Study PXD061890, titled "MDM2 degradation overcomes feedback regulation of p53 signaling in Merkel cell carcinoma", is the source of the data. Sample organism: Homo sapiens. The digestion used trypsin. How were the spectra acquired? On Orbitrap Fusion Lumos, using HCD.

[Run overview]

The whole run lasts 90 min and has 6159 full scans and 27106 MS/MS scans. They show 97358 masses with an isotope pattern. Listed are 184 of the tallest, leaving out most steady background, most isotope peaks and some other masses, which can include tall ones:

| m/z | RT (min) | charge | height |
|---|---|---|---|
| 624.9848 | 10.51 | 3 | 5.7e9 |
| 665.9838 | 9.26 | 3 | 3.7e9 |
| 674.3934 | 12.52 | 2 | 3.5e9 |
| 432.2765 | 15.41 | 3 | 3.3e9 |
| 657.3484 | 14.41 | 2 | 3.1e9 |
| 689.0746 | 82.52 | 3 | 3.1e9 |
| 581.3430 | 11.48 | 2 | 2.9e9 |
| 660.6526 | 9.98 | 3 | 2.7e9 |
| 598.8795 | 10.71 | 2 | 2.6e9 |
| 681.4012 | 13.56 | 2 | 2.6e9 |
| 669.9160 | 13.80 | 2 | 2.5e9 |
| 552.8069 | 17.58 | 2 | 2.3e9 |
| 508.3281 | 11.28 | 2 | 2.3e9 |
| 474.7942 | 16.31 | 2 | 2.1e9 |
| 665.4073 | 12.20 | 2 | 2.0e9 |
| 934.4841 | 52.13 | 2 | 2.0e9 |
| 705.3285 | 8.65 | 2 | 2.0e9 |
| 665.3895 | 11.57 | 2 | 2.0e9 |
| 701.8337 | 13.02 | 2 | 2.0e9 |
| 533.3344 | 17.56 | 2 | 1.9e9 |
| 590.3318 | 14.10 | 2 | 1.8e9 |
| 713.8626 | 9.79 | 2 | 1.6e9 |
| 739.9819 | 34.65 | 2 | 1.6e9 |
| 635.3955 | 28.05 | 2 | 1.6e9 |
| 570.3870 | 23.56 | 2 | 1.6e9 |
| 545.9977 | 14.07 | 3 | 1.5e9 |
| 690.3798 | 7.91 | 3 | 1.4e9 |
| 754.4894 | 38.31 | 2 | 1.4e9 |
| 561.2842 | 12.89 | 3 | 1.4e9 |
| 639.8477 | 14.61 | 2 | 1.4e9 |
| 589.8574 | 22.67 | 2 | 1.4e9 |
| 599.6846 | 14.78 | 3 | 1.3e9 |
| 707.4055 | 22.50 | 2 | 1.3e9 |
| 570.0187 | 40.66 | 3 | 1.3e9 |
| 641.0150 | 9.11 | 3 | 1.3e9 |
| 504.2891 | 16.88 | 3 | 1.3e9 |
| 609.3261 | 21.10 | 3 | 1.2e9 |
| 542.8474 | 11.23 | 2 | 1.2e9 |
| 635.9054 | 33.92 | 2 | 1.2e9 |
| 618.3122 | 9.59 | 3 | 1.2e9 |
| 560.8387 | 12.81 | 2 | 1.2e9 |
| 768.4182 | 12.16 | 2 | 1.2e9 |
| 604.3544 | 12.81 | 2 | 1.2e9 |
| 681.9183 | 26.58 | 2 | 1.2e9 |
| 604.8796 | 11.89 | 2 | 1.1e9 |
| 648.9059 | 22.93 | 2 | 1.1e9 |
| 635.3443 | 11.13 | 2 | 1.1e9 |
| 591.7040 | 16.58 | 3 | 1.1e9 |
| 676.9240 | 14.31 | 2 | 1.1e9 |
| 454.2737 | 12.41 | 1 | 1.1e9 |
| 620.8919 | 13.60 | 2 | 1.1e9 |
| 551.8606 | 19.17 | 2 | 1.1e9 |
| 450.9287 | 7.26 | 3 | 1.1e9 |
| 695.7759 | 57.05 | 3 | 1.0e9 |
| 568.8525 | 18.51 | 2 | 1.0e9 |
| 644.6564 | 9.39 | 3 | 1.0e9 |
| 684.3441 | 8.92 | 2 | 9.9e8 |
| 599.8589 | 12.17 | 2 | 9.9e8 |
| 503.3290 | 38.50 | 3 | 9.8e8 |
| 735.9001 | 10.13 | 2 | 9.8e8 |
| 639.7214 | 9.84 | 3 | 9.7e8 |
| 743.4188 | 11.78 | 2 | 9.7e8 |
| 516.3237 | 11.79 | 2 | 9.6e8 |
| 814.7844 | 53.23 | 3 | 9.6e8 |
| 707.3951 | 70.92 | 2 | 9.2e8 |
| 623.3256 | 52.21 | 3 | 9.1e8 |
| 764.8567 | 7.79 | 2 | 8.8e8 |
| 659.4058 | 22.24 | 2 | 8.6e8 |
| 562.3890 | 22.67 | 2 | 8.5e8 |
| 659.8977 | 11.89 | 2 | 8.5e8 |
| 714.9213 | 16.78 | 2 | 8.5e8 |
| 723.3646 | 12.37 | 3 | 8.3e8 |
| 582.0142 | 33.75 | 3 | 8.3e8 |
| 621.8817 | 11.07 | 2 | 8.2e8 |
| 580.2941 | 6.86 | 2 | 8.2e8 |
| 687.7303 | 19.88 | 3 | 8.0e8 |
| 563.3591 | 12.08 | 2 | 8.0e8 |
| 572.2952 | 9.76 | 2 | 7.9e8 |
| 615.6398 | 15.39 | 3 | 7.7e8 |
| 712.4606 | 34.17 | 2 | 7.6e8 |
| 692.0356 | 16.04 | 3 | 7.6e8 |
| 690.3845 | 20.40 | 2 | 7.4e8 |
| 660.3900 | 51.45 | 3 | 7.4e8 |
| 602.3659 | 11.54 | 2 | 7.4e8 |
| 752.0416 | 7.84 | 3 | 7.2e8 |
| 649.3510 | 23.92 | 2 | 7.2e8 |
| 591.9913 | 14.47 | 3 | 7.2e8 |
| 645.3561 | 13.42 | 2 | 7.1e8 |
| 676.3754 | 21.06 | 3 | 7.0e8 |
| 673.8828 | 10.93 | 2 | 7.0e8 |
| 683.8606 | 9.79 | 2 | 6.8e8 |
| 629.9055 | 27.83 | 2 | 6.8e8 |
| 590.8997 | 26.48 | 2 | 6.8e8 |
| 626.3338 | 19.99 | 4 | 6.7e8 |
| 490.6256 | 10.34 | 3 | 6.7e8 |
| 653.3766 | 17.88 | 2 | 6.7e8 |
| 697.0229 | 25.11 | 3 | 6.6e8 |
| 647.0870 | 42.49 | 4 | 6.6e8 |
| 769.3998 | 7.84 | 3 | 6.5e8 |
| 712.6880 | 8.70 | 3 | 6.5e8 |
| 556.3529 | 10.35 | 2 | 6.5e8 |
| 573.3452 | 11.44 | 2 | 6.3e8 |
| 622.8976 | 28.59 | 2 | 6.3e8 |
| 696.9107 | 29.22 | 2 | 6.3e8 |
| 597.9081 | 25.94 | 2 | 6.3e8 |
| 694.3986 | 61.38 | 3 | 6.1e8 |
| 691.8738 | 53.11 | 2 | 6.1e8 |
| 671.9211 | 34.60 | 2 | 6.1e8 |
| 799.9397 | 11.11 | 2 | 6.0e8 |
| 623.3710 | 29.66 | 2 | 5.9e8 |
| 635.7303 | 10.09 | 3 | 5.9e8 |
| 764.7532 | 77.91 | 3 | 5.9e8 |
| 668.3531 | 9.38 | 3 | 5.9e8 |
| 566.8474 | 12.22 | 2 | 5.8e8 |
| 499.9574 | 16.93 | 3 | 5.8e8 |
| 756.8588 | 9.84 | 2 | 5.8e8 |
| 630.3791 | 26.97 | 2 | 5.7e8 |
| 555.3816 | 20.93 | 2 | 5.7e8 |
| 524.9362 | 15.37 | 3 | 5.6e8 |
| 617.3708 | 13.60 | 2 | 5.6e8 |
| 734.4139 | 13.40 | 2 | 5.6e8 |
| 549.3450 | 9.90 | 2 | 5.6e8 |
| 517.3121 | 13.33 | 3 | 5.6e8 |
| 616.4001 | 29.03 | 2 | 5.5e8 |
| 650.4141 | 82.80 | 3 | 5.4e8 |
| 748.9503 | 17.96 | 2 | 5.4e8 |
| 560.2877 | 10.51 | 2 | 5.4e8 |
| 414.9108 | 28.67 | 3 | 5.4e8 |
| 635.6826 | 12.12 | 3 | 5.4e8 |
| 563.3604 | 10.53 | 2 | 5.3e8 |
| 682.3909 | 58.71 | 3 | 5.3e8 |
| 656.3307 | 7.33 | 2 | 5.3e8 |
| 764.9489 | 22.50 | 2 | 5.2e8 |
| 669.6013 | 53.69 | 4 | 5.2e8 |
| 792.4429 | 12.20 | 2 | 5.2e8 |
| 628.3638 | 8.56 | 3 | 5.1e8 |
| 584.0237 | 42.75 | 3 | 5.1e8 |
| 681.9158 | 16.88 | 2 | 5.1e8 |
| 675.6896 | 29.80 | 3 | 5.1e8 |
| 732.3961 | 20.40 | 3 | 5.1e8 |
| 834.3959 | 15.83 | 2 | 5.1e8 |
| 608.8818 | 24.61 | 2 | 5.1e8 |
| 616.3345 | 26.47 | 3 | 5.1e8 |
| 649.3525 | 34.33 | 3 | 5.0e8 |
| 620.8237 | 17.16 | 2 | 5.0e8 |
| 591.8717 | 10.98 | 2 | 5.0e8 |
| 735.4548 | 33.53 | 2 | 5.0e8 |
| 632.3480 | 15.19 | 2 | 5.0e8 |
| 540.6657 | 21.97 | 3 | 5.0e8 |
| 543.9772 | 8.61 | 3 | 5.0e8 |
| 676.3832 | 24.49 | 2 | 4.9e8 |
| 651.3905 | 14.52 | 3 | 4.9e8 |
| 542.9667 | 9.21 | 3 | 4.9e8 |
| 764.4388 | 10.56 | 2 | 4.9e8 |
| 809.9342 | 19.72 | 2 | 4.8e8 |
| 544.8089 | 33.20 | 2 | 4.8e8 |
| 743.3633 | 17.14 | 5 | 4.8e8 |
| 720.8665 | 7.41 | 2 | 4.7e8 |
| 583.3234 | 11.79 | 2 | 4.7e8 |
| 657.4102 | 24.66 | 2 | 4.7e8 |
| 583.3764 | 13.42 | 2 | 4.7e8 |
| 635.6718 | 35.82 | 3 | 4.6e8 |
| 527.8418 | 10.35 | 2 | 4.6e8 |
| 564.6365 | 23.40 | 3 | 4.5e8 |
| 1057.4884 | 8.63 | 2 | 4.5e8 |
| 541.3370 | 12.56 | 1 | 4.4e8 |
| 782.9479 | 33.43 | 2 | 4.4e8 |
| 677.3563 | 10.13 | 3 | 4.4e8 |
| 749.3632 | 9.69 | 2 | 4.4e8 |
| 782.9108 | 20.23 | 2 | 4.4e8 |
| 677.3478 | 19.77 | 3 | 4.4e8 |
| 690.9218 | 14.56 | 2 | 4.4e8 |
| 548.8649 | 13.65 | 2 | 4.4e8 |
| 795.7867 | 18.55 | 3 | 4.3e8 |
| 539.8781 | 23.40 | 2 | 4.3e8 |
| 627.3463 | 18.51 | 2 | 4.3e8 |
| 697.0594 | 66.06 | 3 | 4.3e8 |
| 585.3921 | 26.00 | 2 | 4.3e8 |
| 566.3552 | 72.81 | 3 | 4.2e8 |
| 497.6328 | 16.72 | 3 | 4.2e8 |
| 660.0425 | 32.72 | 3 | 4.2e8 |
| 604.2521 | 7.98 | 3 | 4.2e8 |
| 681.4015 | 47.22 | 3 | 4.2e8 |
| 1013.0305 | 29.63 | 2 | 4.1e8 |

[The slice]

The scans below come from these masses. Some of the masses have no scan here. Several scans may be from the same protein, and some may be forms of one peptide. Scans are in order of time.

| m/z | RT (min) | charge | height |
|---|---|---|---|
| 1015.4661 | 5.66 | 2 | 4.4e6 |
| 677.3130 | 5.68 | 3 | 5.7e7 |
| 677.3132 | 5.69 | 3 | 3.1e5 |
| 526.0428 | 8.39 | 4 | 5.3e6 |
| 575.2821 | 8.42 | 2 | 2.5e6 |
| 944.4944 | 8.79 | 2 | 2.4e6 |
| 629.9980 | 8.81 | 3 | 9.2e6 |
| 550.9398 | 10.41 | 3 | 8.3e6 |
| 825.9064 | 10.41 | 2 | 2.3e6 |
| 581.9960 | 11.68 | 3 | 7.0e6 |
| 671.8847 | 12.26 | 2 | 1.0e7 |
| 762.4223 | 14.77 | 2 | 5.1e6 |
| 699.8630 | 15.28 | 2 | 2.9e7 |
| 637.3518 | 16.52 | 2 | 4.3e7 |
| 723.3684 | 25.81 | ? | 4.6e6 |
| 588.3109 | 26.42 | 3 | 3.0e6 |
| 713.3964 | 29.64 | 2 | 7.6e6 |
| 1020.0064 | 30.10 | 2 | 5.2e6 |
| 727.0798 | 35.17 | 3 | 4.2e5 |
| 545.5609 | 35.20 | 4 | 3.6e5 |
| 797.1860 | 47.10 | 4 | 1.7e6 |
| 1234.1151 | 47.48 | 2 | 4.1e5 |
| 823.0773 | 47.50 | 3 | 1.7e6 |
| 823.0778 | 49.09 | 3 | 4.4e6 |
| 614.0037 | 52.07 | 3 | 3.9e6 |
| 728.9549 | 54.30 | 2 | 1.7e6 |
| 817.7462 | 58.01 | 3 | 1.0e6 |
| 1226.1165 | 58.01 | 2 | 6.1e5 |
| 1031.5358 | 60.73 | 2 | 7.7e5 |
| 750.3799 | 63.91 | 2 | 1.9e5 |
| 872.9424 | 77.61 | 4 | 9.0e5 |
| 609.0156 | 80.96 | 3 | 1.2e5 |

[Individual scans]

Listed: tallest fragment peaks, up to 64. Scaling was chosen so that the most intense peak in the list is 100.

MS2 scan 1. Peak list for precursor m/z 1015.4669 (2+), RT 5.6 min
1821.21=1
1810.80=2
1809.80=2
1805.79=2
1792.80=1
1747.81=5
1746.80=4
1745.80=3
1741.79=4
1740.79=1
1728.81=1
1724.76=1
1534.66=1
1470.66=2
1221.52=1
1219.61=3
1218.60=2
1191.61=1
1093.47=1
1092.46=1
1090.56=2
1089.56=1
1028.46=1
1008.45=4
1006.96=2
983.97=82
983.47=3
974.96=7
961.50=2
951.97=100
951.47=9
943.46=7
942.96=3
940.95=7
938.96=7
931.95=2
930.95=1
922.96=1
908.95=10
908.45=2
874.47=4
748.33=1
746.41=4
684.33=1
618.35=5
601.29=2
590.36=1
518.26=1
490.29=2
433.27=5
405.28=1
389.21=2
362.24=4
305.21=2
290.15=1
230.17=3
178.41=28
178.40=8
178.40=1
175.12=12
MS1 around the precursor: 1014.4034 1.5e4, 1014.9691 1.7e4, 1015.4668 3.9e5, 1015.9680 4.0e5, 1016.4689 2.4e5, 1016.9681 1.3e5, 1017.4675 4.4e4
Fragment ions:
175.12 → y1
290.15 → y2
389.21 → y3
518.26 → y4
362.24 → b1
433.27 → b2
490.29 → b3
618.35 → b4
746.41 → b5
874.47 → b6
961.50 → b7
1089.56 → b8
1218.60 → b9
1740.79 → b13
601.29 → y5-CH4SO
748.33 → y6-CH4SO
1092.46 → y9-CH4SO
405.28 → a2
590.36 → a4
983.47 → precursor-CH4SO++
1006.96 → precursor-NH3++
305.21 → cleaved tag
1093.47 → y9-CH4SO isotope
1219.61 → b9 isotope
Best hit: (+304.21)-GAGQQQSQEM(+15.99)M(+15.99)EVDR (prob. 90%)
From: Protein phosphatase 1 regulatory subunit 7 (PPP1R7, Q15435)

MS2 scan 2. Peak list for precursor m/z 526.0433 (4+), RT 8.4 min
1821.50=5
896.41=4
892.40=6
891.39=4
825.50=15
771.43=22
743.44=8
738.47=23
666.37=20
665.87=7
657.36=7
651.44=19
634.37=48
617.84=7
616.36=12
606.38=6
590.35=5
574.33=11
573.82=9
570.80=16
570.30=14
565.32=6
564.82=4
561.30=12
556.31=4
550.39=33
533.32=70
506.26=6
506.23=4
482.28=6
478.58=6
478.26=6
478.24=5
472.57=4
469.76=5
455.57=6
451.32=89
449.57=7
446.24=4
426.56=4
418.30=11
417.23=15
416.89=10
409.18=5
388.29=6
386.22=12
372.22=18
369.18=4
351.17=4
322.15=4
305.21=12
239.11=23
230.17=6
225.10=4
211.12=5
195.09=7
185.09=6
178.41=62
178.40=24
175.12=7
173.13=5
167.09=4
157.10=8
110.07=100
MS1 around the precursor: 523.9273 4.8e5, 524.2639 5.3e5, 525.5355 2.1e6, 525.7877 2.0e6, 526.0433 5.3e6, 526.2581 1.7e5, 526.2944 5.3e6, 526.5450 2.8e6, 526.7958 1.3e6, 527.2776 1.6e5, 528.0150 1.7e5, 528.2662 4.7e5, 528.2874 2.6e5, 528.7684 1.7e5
Fragment ions:
451.32 → y1
550.39 → y2
651.44 → y3
738.47 → y4
825.50 → y5
573.82 → y8++
665.87 → y10++
418.30 → b1
533.32 → b2
634.37 → b3
771.43 → b4
386.22 → b4++
478.26 → b6++
570.30 → b8++
564.82 → y8-H2O++
616.36 → b3-H2O
561.30 → b8-H2O++
606.38 → a3
743.44 → a4
157.10 → internal-PS-CO
185.09 → internal-PS
211.12 → internal-TH-CO
225.10 → internal-SH
239.11 → internal-TH
322.15 → internal-HPS
369.18 → internal-PSPS
409.18 → internal-SPSH
506.23 → internal-PSPSH
110.07 → immonium H
305.21 → cleaved tag
570.80 → b8++ isotope
574.33 → y8++ isotope
Best hit: (+304.21)-IDTHPSPSHSSTVK(+304.21) (prob. 99%)
From: THO complex subunit 2 (THOC2, Q8NI27)

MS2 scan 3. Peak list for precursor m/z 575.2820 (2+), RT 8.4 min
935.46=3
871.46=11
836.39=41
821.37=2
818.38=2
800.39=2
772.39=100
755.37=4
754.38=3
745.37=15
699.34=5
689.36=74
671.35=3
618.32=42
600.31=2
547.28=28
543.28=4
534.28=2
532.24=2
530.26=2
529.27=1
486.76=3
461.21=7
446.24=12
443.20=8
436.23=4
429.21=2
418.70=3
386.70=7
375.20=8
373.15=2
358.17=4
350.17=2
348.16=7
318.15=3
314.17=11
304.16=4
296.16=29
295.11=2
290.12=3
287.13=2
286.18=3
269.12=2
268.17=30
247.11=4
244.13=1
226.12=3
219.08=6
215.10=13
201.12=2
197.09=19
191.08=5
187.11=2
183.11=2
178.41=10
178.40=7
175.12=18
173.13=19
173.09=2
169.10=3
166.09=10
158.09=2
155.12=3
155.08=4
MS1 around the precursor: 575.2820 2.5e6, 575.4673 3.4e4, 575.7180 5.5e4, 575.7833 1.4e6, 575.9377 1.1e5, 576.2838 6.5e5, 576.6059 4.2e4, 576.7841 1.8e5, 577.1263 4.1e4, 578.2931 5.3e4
Fragment ions:
175.12 → y1
304.16 → y2
375.20 → y3
446.24 → y4
547.28 → y5
618.32 → y6
689.36 → y7
836.39 → y8
418.70 → y8++
935.46 → y9
215.10 → b2
314.17 → b3
461.21 → b4
532.24 → b5
158.09 → y1-NH3
287.13 → y2-NH3
358.17 → y3-NH3
429.21 → y4-NH3
529.27 → y5-H2O
530.26 → y5-NH3
600.31 → y6-H2O
671.35 → y7-H2O
772.39 → y8-CH4SO
818.38 → y8-H2O
386.70 → y8-CH4SO++
871.46 → y9-CH4SO
197.09 → b2-H2O
296.16 → b3-H2O
443.20 → b4-H2O
187.11 → a2
286.18 → a3
543.28 → precursor-CH4SO++
155.08 → internal-AT-H2O
173.09 → internal-AT
173.13 → internal-TV-CO
183.11 → internal-TV-H2O
191.08 → internal-M(+15.99)A-CO
201.12 → internal-TV
219.08 → internal-M(+15.99)A
226.12 → internal-AAT-H2O
244.13 → internal-AAT
247.11 → internal-VM(+15.99)
290.12 → internal-M(+15.99)AA
318.15 → internal-VM(+15.99)A
348.16 → internal-TVM(+15.99)
Best hit: (+42.01)-ATVM(+15.99)AATAAER (prob. 99%)
From: Protein rogdi homolog (ROGDI, Q9GZN7)

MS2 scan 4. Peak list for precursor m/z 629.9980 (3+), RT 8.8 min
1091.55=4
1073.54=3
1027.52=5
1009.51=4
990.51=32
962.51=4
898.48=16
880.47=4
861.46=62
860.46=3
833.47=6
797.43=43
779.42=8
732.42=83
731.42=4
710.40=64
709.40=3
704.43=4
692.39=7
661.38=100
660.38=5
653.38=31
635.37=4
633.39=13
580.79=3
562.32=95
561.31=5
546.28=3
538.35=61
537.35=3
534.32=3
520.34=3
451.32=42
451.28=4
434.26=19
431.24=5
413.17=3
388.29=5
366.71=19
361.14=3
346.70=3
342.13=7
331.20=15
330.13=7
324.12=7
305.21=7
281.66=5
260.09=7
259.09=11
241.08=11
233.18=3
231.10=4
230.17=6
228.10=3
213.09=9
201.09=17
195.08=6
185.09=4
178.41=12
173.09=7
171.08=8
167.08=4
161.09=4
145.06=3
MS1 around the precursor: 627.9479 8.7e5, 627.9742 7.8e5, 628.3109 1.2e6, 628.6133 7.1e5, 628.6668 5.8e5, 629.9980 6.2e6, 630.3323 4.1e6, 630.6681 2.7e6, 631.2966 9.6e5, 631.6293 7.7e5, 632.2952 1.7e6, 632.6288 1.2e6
Fragment ions:
451.32 → y1
538.35 → y2
653.38 → y3
710.40 → y4
797.43 → y5
898.48 → y6
1027.52 → y7
434.26 → b1
562.32 → b2
661.38 → b3
732.42 → b4
861.46 → b5
990.51 → b6
1091.55 → b7
520.34 → y2-H2O
635.37 → y3-H2O
692.39 → y4-H2O
346.70 → y4-H2O++
779.42 → y5-H2O
880.47 → y6-H2O
1009.51 → y7-H2O
1073.54 → b7-H2O
534.32 → a2
633.39 → a3
704.43 → a4
833.47 → a5
962.51 → a6
145.06 → internal-SG
173.09 → internal-AE-CO
201.09 → internal-AE
213.09 → internal-ET-H2O
231.10 → internal-ET
241.08 → internal-EE-H2O
259.09 → internal-EE
260.09 → internal-SGD
330.13 → internal-AEE
361.14 → internal-TSGD
305.21 → cleaved tag
Best hit: (+304.21)-EQVAEETSGDSK(+304.21) (prob. 99%)
From: Replication factor C subunit 1 (RFC1, P35251)

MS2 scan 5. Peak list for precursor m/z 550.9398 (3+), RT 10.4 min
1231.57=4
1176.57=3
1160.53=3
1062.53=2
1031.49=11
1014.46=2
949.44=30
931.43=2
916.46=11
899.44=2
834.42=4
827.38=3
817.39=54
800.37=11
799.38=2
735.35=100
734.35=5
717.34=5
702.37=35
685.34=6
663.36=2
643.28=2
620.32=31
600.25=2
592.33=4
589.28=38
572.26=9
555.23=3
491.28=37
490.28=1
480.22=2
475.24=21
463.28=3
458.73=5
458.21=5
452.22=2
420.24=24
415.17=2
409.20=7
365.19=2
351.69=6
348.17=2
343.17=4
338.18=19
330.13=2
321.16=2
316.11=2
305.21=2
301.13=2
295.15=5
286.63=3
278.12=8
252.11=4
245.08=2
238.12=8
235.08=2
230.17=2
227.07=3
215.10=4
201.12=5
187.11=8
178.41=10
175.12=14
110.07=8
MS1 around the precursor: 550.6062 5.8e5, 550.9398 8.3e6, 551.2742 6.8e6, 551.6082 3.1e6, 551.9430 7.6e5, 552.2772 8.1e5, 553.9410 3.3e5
Fragment ions:
175.12 → y1
338.18 → y2
475.24 → y3
238.12 → y3++
589.28 → y4
295.15 → y4++
702.37 → y5
351.69 → y5++
817.39 → y6
409.20 → y6++
916.46 → y7
458.73 → y7++
1031.49 → y8
1160.53 → y9
1231.57 → y10
420.24 → b1
491.28 → b2
620.32 → b3
735.35 → b4
834.42 → b5
949.44 → b6
1062.53 → b7
1176.57 → b8
321.16 → y2-NH3
458.21 → y3-NH3
572.26 → y4-NH3
286.63 → y4-NH3++
685.34 → y5-NH3
343.17 → y5-NH3++
799.38 → y6-H2O
800.37 → y6-NH3
899.44 → y7-NH3
1014.46 → y8-NH3
717.34 → b4-H2O
931.43 → b6-H2O
463.28 → a2
592.33 → a3
187.11 → internal-DV-CO
215.10 → internal-DV
227.07 → internal-ED-H2O
245.08 → internal-ED
252.11 → internal-NH
301.13 → internal-HY
316.11 → internal-AED
330.13 → internal-DVD
365.19 → internal-LNH
415.17 → internal-NHY
480.22 → internal-DLNH
110.07 → immonium H
305.21 → cleaved tag
Best hit: (+304.21)-DAEDVDLNHYR (prob. 99%)
From: Protein phosphatase 1 regulatory subunit 7 (PPP1R7, Q15435)

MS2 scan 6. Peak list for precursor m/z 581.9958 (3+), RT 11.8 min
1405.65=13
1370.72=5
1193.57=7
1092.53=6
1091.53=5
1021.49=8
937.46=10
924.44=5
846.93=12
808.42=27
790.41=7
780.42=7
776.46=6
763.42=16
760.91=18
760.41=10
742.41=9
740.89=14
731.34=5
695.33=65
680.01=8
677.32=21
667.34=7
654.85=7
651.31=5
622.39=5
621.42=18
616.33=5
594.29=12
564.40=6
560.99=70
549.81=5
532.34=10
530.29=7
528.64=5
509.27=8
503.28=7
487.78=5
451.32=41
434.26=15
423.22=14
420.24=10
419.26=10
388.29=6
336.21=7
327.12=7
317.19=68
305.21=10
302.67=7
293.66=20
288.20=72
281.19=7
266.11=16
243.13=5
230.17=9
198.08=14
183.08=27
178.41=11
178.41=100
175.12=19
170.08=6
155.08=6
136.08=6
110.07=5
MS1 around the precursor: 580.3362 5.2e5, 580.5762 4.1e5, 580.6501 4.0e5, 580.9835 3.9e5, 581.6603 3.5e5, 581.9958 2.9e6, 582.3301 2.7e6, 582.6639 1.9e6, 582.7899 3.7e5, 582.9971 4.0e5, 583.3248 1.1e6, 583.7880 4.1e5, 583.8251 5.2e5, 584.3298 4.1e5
Fragment ions: no ion series assigned
Best hit: no peptide assigned

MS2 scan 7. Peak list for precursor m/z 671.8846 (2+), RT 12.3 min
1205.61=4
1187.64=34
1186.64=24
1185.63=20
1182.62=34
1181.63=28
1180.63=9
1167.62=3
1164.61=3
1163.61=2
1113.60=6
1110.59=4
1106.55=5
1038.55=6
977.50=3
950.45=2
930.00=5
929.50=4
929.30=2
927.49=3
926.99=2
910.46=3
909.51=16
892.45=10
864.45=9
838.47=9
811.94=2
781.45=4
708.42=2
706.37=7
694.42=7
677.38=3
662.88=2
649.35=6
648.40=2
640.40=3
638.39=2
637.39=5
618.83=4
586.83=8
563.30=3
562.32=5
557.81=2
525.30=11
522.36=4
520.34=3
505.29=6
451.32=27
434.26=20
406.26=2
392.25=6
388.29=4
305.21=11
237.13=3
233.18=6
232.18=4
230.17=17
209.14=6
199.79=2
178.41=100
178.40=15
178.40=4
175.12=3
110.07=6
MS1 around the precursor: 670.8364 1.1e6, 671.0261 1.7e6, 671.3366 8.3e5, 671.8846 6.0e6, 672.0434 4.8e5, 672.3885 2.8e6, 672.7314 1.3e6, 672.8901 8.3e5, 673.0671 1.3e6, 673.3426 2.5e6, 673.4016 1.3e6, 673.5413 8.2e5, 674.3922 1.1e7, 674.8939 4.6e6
Fragment ions:
451.32 → y1
637.39 → y2
694.42 → y3
781.45 → y4
838.47 → y5
909.51 → y6
434.26 → b1
505.29 → b2
562.32 → b3
649.35 → b4
706.37 → b5
892.45 → b6
406.26 → a1
864.45 → a6
662.88 → precursor-H2O++
305.21 → cleaved tag
Best hit: (+304.21)-EAGSGWK(+304.21) (prob. 99%)
From: Forkhead box protein J3 (FOXJ3, Q9UPW0)

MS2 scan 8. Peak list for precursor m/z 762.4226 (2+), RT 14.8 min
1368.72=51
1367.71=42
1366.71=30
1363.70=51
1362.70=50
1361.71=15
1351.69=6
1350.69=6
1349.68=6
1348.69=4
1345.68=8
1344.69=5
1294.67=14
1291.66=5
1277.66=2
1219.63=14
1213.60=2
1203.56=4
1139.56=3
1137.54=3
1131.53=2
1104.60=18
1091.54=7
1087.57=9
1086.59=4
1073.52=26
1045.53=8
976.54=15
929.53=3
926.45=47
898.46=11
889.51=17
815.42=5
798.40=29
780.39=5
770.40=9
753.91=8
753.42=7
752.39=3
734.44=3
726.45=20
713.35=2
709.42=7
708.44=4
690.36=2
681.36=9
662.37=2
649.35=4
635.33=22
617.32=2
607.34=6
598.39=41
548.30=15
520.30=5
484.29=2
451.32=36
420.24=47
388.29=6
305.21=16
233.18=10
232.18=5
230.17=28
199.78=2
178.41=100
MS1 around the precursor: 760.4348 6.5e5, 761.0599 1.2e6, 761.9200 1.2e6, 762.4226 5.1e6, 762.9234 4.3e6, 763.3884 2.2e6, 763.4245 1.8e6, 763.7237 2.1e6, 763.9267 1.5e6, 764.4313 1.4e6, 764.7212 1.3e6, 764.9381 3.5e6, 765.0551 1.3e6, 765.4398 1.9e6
Fragment ions:
451.32 → y1
598.39 → y2
726.45 → y3
889.51 → y4
976.54 → y5
1104.60 → y6
420.24 → b1
548.30 → b2
635.33 → b3
798.40 → b4
926.45 → b5
1073.52 → b6
708.44 → y3-H2O
709.42 → y3-NH3
1086.59 → y6-H2O
1087.57 → y6-NH3
617.32 → b3-H2O
780.39 → b4-H2O
520.30 → a2
607.34 → a3
770.40 → a4
898.46 → a5
1045.53 → a6
753.42 → precursor-H2O++
753.91 → precursor-NH3++
305.21 → cleaved tag
Best hit: (+304.21)-DQSYQFK(+304.21) (prob. 99%)
From: Protein rogdi homolog (ROGDI, Q9GZN7)

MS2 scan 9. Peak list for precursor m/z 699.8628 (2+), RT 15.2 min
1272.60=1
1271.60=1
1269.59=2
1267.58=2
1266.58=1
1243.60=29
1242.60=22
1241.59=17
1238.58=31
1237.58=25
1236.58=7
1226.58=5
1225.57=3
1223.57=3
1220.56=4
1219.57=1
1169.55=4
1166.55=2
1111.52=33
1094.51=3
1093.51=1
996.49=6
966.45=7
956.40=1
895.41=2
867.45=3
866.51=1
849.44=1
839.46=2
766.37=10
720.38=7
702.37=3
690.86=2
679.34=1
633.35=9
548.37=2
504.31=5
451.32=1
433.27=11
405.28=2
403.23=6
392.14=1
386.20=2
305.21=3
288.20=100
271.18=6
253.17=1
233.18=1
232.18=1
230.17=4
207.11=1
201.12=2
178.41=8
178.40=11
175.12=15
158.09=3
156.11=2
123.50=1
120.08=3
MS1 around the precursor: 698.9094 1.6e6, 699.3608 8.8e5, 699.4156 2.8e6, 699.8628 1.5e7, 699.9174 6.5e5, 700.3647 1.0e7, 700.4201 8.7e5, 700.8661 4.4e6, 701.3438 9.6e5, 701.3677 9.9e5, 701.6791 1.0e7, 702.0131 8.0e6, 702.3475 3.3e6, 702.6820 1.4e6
Fragment ions:
175.12 → y1
288.20 → y2
403.23 → y3
679.34 → y5
766.37 → y6
895.41 → y7
966.45 → y8
433.27 → b1
504.31 → b2
633.35 → b3
720.38 → b4
867.45 → b5
996.49 → b6
1111.52 → b7
158.09 → y1-NH3
271.18 → y2-NH3
386.20 → y3-NH3
702.37 → b4-H2O
849.44 → b5-H2O
1093.51 → b7-H2O
405.28 → a1
839.46 → a5
690.86 → precursor-H2O++
392.14 → internal-FED
120.08 → immonium F
305.21 → cleaved tag
Best hit: (+304.21)-QAESFEDLR (prob. 99%)
From: THO complex subunit 2 (THOC2, Q8NI27)

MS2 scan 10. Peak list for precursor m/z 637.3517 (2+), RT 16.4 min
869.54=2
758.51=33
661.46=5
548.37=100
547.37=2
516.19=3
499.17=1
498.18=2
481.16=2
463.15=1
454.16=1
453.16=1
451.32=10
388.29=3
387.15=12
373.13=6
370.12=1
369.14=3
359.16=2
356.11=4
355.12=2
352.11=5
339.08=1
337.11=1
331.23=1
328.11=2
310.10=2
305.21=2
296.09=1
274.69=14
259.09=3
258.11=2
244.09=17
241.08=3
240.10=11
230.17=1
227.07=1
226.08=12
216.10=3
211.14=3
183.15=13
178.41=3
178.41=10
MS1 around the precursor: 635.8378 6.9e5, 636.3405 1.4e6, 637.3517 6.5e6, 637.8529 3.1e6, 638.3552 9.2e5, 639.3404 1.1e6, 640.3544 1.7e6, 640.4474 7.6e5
Fragment ions:
451.32 → y1
548.37 → y2
661.46 → y3
758.51 → y4
258.11 → b2
387.15 → b3
516.19 → b4
869.54 → y5-H2O
240.10 → b2-H2O
241.08 → b2-NH3
369.14 → b3-H2O
370.12 → b3-NH3
498.18 → b4-H2O
499.17 → b4-NH3
359.16 → a3
183.15 → internal-PL-CO
211.14 → internal-PL
216.10 → internal-NE-CO
226.08 → internal-NE-H2O
244.09 → internal-NE
259.09 → internal-EE
355.12 → internal-NEE-H2O
373.13 → internal-NEE
305.21 → cleaved tag
Best hit: (+42.01)-TNEEPLPK(+304.21) (prob. 99%)
From: Pre-mRNA-splicing regulator WTAP (WTAP, Q15007)

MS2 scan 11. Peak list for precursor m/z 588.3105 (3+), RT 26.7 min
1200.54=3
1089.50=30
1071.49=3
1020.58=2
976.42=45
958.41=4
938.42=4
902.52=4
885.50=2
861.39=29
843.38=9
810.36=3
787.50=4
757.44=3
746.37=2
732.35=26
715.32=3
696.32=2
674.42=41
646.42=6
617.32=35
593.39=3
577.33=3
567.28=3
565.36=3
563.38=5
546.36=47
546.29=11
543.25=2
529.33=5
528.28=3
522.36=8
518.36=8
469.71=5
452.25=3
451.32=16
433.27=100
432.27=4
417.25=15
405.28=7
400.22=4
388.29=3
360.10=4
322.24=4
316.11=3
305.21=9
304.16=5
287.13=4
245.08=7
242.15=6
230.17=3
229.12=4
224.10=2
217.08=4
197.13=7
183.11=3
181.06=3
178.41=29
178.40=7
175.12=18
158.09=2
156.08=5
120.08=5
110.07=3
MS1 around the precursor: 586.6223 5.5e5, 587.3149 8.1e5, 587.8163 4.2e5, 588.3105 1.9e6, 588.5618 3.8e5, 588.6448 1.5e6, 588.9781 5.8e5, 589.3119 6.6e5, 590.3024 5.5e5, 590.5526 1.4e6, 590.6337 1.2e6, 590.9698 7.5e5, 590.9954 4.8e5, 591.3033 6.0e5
Fragment ions:
175.12 → y1
304.16 → y2
417.25 → y3
546.29 → y4
617.32 → y5
732.35 → y6
861.39 → y7
976.42 → y8
1089.50 → y9
433.27 → b1
546.36 → b2
674.42 → b3
787.50 → b4
902.52 → b5
158.09 → y1-NH3
287.13 → y2-NH3
400.22 → y3-NH3
528.28 → y4-H2O
715.32 → y6-NH3
843.38 → y7-H2O
958.41 → y8-H2O
1071.49 → y9-H2O
1200.54 → y10-NH3
529.33 → b2-NH3
885.50 → b5-NH3
405.28 → a1
518.36 → a2
646.42 → a3
217.08 → internal-DE-CO
229.12 → internal-LD
242.15 → internal-LQ
245.08 → internal-DE
316.11 → internal-EDA
360.10 → internal-DED
305.21 → cleaved tag
Best hit: (+304.21)-QLQLDEDAELER (prob. 99%)
From: Replication factor C subunit 1 (RFC1, P35251)

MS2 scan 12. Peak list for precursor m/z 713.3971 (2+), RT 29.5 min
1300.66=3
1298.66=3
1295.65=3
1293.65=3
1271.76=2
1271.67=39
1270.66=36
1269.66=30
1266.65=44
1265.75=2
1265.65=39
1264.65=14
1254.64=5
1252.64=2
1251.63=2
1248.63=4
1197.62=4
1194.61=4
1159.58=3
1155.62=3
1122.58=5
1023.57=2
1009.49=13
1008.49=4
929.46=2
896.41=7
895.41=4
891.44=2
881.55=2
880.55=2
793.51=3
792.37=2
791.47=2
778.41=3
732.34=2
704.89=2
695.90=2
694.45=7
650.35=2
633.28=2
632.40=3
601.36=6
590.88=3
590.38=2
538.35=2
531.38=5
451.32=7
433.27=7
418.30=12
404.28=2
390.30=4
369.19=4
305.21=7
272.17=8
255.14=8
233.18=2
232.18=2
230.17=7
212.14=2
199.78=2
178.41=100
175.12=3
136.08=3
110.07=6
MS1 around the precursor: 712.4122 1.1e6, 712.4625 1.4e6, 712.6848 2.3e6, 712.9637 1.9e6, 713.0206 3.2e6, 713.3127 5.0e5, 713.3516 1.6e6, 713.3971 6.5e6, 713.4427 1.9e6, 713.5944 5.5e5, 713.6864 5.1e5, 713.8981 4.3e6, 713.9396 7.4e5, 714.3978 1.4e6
Fragment ions:
175.12 → y1
272.17 → y2
633.28 → y5
732.34 → y6
895.41 → y7
1008.49 → y8
418.30 → b1
531.38 → b2
694.45 → b3
793.51 → b4
880.55 → b5
255.14 → y2-NH3
369.19 → y3-NH3
390.30 → a1
136.08 → immonium Y
305.21 → cleaved tag
Best hit: (+304.21)-LLYVSC(+57.02)NPR (prob. 90%)
From: tRNA (uracil-5-)-methyltransferase homolog A (TRMT2A, Q8IZ69)

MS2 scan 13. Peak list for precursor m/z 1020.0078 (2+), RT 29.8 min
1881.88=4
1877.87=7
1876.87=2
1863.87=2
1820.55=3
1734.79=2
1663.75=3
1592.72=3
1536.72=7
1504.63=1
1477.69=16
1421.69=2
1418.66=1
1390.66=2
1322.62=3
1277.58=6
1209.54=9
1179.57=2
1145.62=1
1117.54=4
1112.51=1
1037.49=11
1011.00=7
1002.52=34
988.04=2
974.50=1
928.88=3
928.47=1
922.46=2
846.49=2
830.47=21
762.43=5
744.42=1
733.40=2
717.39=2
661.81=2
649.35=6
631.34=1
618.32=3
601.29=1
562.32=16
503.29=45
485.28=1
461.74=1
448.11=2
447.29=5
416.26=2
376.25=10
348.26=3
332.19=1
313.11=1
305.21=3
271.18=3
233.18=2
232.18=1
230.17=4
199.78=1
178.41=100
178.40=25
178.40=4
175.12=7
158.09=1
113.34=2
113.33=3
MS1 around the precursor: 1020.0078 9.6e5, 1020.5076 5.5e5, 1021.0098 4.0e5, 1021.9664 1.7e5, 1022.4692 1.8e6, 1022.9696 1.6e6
Fragment ions:
175.12 → y1
416.26 → y3
503.29 → y4
618.32 → y5
717.39 → y6
830.47 → y7
1002.52 → y9
1117.54 → y10
1277.58 → y11
1390.66 → y12
1477.69 → y13
1592.72 → y14
1663.75 → y15
376.25 → b1
447.29 → b2
562.32 → b3
649.35 → b4
762.43 → b5
922.46 → b6
1037.49 → b7
1209.54 → b9
1322.62 → b10
1421.69 → b11
1536.72 → b12
158.09 → y1-NH3
271.18 → y2-NH3
485.28 → y4-H2O
601.29 → y5-NH3
928.47 → y8-NH3
631.34 → b4-H2O
744.42 → b5-H2O
348.26 → a1
1011.00 → precursor-H2O++
448.11 → internal-C(+57.02)DGD
305.21 → cleaved tag
Best hit: (+304.21)-AADSIC(+57.02)DGDLVDSQIR (prob. 99%)
From: Replication factor C subunit 1 (RFC1, P35251)

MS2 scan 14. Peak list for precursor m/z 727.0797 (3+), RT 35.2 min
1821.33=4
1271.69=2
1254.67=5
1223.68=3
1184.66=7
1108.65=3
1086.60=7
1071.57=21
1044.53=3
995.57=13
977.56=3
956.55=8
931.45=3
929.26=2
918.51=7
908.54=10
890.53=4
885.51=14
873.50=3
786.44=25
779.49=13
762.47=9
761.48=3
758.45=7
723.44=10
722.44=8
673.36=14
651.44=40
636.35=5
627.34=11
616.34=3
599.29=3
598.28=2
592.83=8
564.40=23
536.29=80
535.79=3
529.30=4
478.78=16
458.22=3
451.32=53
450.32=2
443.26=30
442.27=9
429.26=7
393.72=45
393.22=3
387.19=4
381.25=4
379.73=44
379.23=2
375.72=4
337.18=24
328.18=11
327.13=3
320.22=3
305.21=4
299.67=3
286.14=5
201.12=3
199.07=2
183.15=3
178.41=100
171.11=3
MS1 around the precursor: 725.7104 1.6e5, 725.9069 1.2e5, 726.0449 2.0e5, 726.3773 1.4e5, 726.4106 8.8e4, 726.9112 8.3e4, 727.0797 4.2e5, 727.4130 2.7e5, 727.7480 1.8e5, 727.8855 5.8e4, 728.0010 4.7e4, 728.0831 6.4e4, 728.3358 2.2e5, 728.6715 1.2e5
Fragment ions:
451.32 → y1
564.40 → y2
651.44 → y3
779.49 → y4
908.54 → y5
995.57 → y6
1108.65 → y7
1223.68 → y8
442.27 → b1
529.30 → b2
616.34 → b3
673.36 → b4
337.18 → b4++
786.44 → b5
393.72 → b5++
885.51 → b6
443.26 → b6++
956.55 → b7
478.78 → b7++
1071.57 → b8
536.29 → b8++
1184.66 → b9
592.83 → b9++
1271.69 → b10
636.35 → b10++
761.48 → y4-H2O
762.47 → y4-NH3
381.25 → y4-H2O++
890.53 → y5-H2O
977.56 → y6-H2O
299.67 → b3-H2O++
328.18 → b4-H2O++
627.34 → b10-H2O++
758.45 → a5
171.11 → internal-GI
201.12 → internal-LS
286.14 → internal-VAD
387.19 → internal-ADLS
458.22 → internal-LSEQ
305.21 → cleaved tag
Best hit: (+304.21)-HSSGIVADLSEQSLK(+304.21) (prob. 99%)
From: Protein phosphatase 1 regulatory subunit 7 (PPP1R7, Q15435)

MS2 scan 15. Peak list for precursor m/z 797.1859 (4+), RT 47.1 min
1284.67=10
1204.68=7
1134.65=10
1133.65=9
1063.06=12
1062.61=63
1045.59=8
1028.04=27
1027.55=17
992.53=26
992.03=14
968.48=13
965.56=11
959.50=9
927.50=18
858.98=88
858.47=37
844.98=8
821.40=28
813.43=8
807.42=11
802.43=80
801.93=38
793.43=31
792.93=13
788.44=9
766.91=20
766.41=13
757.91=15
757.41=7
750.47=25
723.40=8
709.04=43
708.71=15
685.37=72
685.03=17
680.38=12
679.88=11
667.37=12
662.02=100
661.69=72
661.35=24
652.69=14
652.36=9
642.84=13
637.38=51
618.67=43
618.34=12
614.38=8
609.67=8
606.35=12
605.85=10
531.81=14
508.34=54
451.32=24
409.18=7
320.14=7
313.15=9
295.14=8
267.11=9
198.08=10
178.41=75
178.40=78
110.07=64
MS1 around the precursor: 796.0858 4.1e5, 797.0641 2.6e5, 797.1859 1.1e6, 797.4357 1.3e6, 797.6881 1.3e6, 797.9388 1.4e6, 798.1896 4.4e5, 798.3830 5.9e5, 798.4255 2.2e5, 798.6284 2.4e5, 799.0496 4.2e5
Fragment ions:
451.32 → y1
508.34 → y2
637.38 → y3
750.47 → y4
965.56 → y6
1062.61 → y7
531.81 → y7++
1133.65 → y8
1204.68 → y9
667.37 → y10++
605.85 → b8++
766.41 → b11++
801.93 → b12++
858.47 → b13++
618.34 → b14+++
661.35 → b15+++
685.03 → b16+++
708.71 → b17+++
1045.59 → y7-NH3
757.41 → b11-H2O++
792.93 → precursor-NH3++++
295.14 → internal-PSQ-H2O
313.15 → internal-PSQ
409.18 → internal-HEAA
110.07 → immonium H
606.35 → b8++ isotope
766.91 → b11++ isotope
1134.65 → y8 isotope
Best hit: (+304.21)-ERPQPVQAFSSALHEAAPSQLEGK(+304.21) (prob. 99%)
From: Uncharacterized protein C1orf198 (C1orf198, Q9H425)

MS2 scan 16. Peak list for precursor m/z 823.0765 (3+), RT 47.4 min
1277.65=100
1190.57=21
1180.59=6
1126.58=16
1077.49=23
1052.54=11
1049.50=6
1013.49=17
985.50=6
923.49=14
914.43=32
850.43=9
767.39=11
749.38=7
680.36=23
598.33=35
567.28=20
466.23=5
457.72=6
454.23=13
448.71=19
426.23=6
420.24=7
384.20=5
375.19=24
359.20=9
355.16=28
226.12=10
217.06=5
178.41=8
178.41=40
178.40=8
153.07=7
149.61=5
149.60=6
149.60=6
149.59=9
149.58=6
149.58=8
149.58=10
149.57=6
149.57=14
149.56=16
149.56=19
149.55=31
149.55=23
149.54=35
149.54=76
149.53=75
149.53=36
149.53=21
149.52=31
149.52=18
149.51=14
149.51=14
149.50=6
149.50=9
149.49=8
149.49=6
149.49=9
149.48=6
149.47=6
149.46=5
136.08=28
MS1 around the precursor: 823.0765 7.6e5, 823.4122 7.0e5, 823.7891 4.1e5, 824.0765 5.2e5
Fragment ions:
359.20 → y3
598.33 → y6
923.49 → y9
1052.54 → y10
1180.59 → y12
1277.65 → y13
420.24 → b1
567.28 → b2
680.36 → b3
767.39 → b4
914.43 → b5
1077.49 → b6
1190.57 → b7
749.38 → b4-H2O
850.43 → b5-CH4SO
1013.49 → b6-CH4SO
1126.58 → b7-CH4SO
1049.50 → a6
226.12 → internal-PGA
355.16 → internal-PGAE
454.23 → internal-PGAEV
466.23 → internal-PEPAA
136.08 → immonium Y
Best hit: (+304.21)-DM(+15.99)ISM(+15.99)YLPGAEVPEPAAPSR (prob. 99%)
From: Transcription factor SOX-2 (SOX2, P48431)

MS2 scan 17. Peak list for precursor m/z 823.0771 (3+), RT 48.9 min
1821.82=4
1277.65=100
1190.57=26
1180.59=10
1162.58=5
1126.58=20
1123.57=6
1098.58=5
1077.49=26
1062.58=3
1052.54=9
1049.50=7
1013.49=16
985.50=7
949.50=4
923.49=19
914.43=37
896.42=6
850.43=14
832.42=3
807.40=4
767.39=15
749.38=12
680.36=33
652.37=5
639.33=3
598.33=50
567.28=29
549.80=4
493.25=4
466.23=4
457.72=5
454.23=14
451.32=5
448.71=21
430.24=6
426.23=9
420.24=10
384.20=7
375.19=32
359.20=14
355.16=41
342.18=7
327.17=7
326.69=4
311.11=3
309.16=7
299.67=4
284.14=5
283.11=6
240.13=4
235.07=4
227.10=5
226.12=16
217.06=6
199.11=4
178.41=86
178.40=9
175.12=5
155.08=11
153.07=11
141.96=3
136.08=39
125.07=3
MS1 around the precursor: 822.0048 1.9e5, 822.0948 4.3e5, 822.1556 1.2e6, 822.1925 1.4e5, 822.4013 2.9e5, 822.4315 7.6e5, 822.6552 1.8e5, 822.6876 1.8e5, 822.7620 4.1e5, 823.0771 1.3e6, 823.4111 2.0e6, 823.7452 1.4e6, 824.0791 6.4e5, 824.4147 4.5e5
Same precursor as scan 16, but 2 min later. Recurring here: scan 16's b6, b7, y3, y6, y9, y10, y12 and y13.
Fragment ions:
175.12 → y1
359.20 → y3
430.24 → y4
598.33 → y6
299.67 → y6++
923.49 → y9
1052.54 → y10
1123.57 → y11
1180.59 → y12
1277.65 → y13
639.33 → y13++
420.24 → b1
567.28 → b2
680.36 → b3
767.39 → b4
914.43 → b5
1077.49 → b6
1190.57 → b7
342.18 → y3-NH3
807.40 → y8-NH3
1162.58 → y12-H2O
749.38 → b4-H2O
850.43 → b5-CH4SO
896.42 → b5-H2O
1013.49 → b6-CH4SO
1126.58 → b7-CH4SO
652.37 → a3
1049.50 → a6
155.08 → internal-PG
199.11 → internal-PE-CO
217.06 → internal-SM(+15.99)-H2O
226.12 → internal-PGA
227.10 → internal-PE
235.07 → internal-SM(+15.99)
240.13 → internal-PAA
283.11 → internal-M(+15.99)Y-CO
311.11 → internal-M(+15.99)Y
327.17 → internal-AAPS
355.16 → internal-PGAE
454.23 → internal-PGAEV
466.23 → internal-PEPAA
136.08 → immonium Y
Best hit: (+304.21)-DM(+15.99)ISM(+15.99)YLPGAEVPEPAAPSR (prob. 99%)
From: Transcription factor SOX-2 (SOX2, P48431)

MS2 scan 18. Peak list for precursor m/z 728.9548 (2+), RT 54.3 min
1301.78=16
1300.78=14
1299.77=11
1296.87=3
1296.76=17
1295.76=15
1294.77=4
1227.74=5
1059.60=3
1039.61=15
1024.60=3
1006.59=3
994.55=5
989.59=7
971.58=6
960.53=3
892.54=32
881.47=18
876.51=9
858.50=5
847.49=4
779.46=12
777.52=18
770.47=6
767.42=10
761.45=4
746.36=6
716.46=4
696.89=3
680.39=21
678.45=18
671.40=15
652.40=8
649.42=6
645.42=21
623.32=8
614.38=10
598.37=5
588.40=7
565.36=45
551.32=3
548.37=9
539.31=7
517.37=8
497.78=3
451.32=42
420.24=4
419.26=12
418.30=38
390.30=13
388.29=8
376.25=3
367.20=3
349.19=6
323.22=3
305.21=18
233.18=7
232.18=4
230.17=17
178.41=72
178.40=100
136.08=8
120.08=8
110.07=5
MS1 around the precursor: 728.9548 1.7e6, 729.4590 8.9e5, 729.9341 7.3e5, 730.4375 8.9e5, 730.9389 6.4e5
Fragment ions:
451.32 → y1
680.39 → y3
779.46 → y4
892.54 → y5
1039.61 → y6
418.30 → b1
565.36 → b2
678.45 → b3
777.52 → b4
1006.59 → b6
761.45 → y4-H2O
390.30 → a1
120.08 → immonium F
305.21 → cleaved tag
Best hit: (+304.21)-LFLVNN(+0.98)K(+304.21) (prob. 85%); or (+304.21)-LFLVN(+0.98)NK(+304.21) (prob. 15%)
From: Protein phosphatase 1 regulatory subunit 7 (PPP1R7, Q15435)

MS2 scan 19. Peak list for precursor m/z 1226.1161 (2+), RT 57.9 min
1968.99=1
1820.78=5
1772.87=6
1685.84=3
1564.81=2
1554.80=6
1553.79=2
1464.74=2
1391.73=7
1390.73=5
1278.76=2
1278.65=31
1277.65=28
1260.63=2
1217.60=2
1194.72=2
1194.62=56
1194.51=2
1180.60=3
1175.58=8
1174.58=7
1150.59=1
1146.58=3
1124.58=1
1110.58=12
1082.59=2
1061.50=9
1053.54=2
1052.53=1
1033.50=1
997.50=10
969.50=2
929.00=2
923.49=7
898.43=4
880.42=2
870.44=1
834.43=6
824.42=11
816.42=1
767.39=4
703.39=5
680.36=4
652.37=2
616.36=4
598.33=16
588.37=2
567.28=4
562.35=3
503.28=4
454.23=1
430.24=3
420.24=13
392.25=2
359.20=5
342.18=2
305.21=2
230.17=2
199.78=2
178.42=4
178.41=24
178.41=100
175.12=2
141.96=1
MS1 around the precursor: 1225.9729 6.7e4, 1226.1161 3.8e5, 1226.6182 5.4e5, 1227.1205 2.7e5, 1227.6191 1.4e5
Against scan 16, the neutral mass is about 15.99 Da lighter. Shared peaks include scan 16's b3, b4, y3, y6, y9, y10, y12 and y13. Moved by the same mass: scan 16's b5 to 898.43, b6 to 1061.50, b7 to 1174.58.
Fragment ions:
175.12 → y1
359.20 → y3
430.24 → y4
598.33 → y6
824.42 → y8
923.49 → y9
1052.53 → y10
1180.60 → y12
1277.65 → y13
1390.73 → y14
1553.79 → y15
420.24 → b1
567.28 → b2
680.36 → b3
767.39 → b4
898.43 → b5
1061.50 → b6
1174.58 → b7
342.18 → y3-NH3
1260.63 → y13-NH3
503.28 → b2-CH4SO
616.36 → b3-CH4SO
703.39 → b4-CH4SO
834.43 → b5-CH4SO
880.42 → b5-H2O
997.50 → b6-CH4SO
1110.58 → b7-CH4SO
1464.74 → b11-CH4SO
392.25 → a1
652.37 → a3
870.44 → a5
1033.50 → a6
1146.58 → a7
1217.60 → precursor-NH3++
454.23 → internal-PGAEV
305.21 → cleaved tag
1175.58 → b7 isotope
1278.65 → y13 isotope
1391.73 → y14 isotope
Best hit: (+304.21)-DM(+15.99)ISMYLPGAEVPEPAAPSR (prob. 99%)
From: Transcription factor SOX-2 (SOX2, P48431)

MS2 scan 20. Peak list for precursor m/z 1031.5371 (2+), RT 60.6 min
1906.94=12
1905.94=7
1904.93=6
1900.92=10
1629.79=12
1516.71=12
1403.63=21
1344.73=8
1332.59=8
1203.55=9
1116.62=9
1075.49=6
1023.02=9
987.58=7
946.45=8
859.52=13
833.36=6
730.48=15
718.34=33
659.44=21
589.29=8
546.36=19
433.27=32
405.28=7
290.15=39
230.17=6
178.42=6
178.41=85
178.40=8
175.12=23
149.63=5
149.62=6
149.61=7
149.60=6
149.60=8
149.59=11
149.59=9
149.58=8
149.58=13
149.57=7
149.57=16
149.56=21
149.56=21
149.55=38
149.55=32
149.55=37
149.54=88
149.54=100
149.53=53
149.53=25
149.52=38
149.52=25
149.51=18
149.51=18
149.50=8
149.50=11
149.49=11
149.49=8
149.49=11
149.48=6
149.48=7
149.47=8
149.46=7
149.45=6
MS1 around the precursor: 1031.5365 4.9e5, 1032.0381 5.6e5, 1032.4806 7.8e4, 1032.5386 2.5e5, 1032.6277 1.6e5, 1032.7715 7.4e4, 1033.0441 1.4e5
Fragment ions:
175.12 → y1
290.15 → y2
589.29 → y5
718.34 → y6
833.36 → y7
946.45 → y8
1075.49 → y9
1203.55 → y10
1332.59 → y11
1403.63 → y12
1516.71 → y13
1629.79 → y14
433.27 → b1
546.36 → b2
659.44 → b3
730.48 → b4
859.52 → b5
987.58 → b6
1116.62 → b7
1344.73 → b9
405.28 → a1
1023.02 → precursor-NH3++
Best hit: (+304.21)-QLLAEQELDELADDR (prob. 99%)
From: Isoform C of Syntaxin-16 (STX16, O14662-3)

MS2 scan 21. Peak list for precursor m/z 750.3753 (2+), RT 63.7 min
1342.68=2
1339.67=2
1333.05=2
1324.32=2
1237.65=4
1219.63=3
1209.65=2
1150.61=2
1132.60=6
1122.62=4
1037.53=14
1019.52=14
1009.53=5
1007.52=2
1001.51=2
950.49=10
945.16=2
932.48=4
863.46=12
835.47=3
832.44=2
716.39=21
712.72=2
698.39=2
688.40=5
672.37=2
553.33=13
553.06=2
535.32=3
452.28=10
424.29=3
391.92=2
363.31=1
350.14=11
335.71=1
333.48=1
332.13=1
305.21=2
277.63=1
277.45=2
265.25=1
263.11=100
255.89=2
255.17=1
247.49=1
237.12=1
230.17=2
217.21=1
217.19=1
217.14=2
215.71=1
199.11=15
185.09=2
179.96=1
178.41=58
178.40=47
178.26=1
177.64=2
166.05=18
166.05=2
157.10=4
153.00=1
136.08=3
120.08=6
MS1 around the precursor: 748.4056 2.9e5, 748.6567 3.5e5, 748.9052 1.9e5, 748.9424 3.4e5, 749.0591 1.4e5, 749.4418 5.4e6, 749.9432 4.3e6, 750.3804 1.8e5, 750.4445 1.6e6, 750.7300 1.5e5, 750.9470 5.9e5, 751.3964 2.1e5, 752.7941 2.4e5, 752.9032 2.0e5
Fragment ions:
166.05 → y1
263.11 → y2
350.14 → y3
452.28 → b1
553.33 → b2
716.39 → b3
863.46 → b4
950.49 → b5
1037.53 → b6
1150.61 → b7
1237.65 → b8
199.11 → y2-CH4SO
332.13 → y3-H2O
535.32 → b2-H2O
698.39 → b3-H2O
932.48 → b5-H2O
1019.52 → b6-H2O
1132.60 → b7-H2O
1219.63 → b8-H2O
424.29 → a1
688.40 → a3
835.47 → a4
1009.53 → a6
1122.62 → a7
1209.65 → a8
157.10 → internal-SP-CO
185.09 → internal-SP
120.08 → immonium F
136.08 → immonium Y
305.21 → cleaved tag
Best hit: (+304.21)-FTYFSSLSPM(+15.99) (prob. 99%)
From: Uncharacterized protein C1orf198 (C1orf198, Q9H425)

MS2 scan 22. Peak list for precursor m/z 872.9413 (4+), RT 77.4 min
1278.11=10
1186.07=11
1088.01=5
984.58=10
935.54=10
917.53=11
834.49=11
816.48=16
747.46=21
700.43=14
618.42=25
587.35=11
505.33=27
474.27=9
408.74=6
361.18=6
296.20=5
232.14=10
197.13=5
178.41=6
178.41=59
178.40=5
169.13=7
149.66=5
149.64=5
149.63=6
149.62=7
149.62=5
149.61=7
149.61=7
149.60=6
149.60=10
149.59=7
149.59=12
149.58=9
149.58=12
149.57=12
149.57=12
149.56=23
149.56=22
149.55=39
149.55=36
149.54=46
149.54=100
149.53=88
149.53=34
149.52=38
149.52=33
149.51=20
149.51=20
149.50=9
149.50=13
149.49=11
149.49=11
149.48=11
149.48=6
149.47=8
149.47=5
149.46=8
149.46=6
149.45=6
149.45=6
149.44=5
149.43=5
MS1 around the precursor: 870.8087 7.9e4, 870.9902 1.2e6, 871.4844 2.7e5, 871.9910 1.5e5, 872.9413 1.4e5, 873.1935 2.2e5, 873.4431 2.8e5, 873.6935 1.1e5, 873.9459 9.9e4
Fragment ions:
232.14 → y2
361.18 → y3
474.27 → y4
587.35 → y5
700.43 → y6
984.58 → y9
505.33 → b2
618.42 → b3
747.46 → b4
834.49 → b5
935.54 → b6
816.48 → b5-H2O
917.53 → b6-H2O
Best hit: (+304.21)-SLLESTPSPVVFC(+57.02)HNDC(+57.02)QEGNILLLEGR (prob. 90%)
From: Choline kinase alpha (CHKA, P35790)

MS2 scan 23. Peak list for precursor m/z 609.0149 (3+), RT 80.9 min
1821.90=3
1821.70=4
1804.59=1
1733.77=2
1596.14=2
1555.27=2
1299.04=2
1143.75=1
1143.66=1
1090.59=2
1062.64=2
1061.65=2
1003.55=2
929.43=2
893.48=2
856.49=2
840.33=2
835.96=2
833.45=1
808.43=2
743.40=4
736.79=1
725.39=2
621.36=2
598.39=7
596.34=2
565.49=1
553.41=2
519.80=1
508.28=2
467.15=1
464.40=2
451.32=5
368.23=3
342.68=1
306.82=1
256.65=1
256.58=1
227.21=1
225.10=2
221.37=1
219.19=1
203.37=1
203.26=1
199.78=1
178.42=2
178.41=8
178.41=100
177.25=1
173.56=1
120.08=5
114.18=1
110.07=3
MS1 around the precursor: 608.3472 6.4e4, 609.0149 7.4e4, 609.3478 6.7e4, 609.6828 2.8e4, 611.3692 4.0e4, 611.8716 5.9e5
Fragment ions:
451.32 → y1
598.39 → y2
368.23 → y3++
596.34 → b3
743.40 → b4
856.49 → b5
1003.55 → b6
1090.59 → b7
725.39 → b4-H2O
110.07 → immonium H
120.08 → immonium F
Best hit: (+304.21)-GFSFLFSHFK(+304.21) (prob. 99%)
From: Ral GTPase-activating protein subunit alpha-1 (RALGAPA1, Q6GYQ0)

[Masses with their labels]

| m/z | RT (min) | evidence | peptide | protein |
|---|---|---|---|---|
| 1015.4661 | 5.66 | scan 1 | (+304.21)-GAGQQQSQEM(+15.99)M(+15.99)EVDR | PPP1R7 |
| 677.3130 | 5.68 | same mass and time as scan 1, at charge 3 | (+304.21)-GAGQQQSQEM(+15.99)M(+15.99)EVDR | PPP1R7 |
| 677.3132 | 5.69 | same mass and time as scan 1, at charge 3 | (+304.21)-GAGQQQSQEM(+15.99)M(+15.99)EVDR | PPP1R7 |
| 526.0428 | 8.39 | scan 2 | (+304.21)-IDTHPSPSHSSTVK(+304.21) | THOC2 |
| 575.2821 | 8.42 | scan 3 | (+42.01)-ATVM(+15.99)AATAAER | ROGDI |
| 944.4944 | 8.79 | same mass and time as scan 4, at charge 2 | (+304.21)-EQVAEETSGDSK(+304.21) | RFC1 |
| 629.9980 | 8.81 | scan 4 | (+304.21)-EQVAEETSGDSK(+304.21) | RFC1 |
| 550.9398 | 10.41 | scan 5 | (+304.21)-DAEDVDLNHYR | PPP1R7 |
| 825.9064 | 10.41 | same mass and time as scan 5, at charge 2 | (+304.21)-DAEDVDLNHYR | PPP1R7 |
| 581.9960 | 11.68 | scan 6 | unassigned | - |
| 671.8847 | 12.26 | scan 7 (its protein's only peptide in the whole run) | (+304.21)-EAGSGWK(+304.21) | FOXJ3 (rests on one peptide) |
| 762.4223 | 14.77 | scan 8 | (+304.21)-DQSYQFK(+304.21) | ROGDI |
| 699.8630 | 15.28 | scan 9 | (+304.21)-QAESFEDLR | THOC2 |
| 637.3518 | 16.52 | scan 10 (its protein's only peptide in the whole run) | (+42.01)-TNEEPLPK(+304.21) | WTAP (rests on one peptide) |
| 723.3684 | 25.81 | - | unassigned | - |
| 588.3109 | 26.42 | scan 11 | (+304.21)-QLQLDEDAELER | RFC1 |
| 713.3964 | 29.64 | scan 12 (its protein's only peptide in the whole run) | (+304.21)-LLYVSC(+57.02)NPR | TRMT2A (rests on one peptide) |
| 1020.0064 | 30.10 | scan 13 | (+304.21)-AADSIC(+57.02)DGDLVDSQIR | RFC1 |
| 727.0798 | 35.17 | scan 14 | (+304.21)-HSSGIVADLSEQSLK(+304.21) | PPP1R7 |
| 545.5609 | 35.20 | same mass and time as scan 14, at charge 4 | (+304.21)-HSSGIVADLSEQSLK(+304.21) | PPP1R7 |
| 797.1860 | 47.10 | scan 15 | (+304.21)-ERPQPVQAFSSALHEAAPSQLEGK(+304.21) | C1orf198 |
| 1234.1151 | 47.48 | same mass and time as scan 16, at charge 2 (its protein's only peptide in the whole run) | (+304.21)-DM(+15.99)ISM(+15.99)YLPGAEVPEPAAPSR | SOX2 (rests on one peptide) |
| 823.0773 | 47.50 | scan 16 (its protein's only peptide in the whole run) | (+304.21)-DM(+15.99)ISM(+15.99)YLPGAEVPEPAAPSR | SOX2 (rests on one peptide) |
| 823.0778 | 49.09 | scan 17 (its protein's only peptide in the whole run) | (+304.21)-DM(+15.99)ISM(+15.99)YLPGAEVPEPAAPSR | SOX2 (rests on one peptide) |
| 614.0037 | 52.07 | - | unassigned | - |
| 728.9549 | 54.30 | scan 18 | (+304.21)-LFLVNN(+0.98)K(+304.21) (site uncertain) | PPP1R7 |
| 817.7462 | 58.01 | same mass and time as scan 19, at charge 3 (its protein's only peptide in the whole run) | (+304.21)-DM(+15.99)ISMYLPGAEVPEPAAPSR | SOX2 (rests on one peptide) |
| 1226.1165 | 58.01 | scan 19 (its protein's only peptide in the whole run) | (+304.21)-DM(+15.99)ISMYLPGAEVPEPAAPSR | SOX2 (rests on one peptide) |
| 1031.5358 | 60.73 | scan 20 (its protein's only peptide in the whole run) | (+304.21)-QLLAEQELDELADDR | STX16 (rests on one peptide) |
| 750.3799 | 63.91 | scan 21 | (+304.21)-FTYFSSLSPM(+15.99) | C1orf198 |
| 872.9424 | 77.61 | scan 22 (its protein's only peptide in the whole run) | (+304.21)-SLLESTPSPVVFC(+57.02)HNDC(+57.02)QEGNILLLEGR | CHKA (rests on one peptide) |
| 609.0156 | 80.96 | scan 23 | (+304.21)-GFSFLFSHFK(+304.21) | RALGAPA1 |

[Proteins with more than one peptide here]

- Scans 1, 5, 14 and 18: 4 peptides of Protein phosphatase 1 regulatory subunit 7 (PPP1R7, Q15435). These scans cover residues 6-20, 35-49, 77-87 and 169-175 of its 360 residues.
- Scans 2 and 9: 2 peptides of THO complex subunit 2 (THOC2, Q8NI27). These scans cover residues 420-428 and 1412-1425 of its 1593 residues.
- Scans 3 and 8: 2 peptides of Protein rogdi homolog (ROGDI, Q9GZN7). These scans cover residues 2-12 and 131-137 of its 287 residues.
- Scans 4, 11 and 13: 3 peptides of Replication factor C subunit 1 (RFC1, P35251). These scans cover residues 206-217, 557-568 and 911-926 of its 1148 residues.
- Scans 15 and 21: 2 peptides of Uncharacterized protein C1orf198 (C1orf198, Q9H425). These scans cover residues 30-39 and 263-286 of its 327 residues.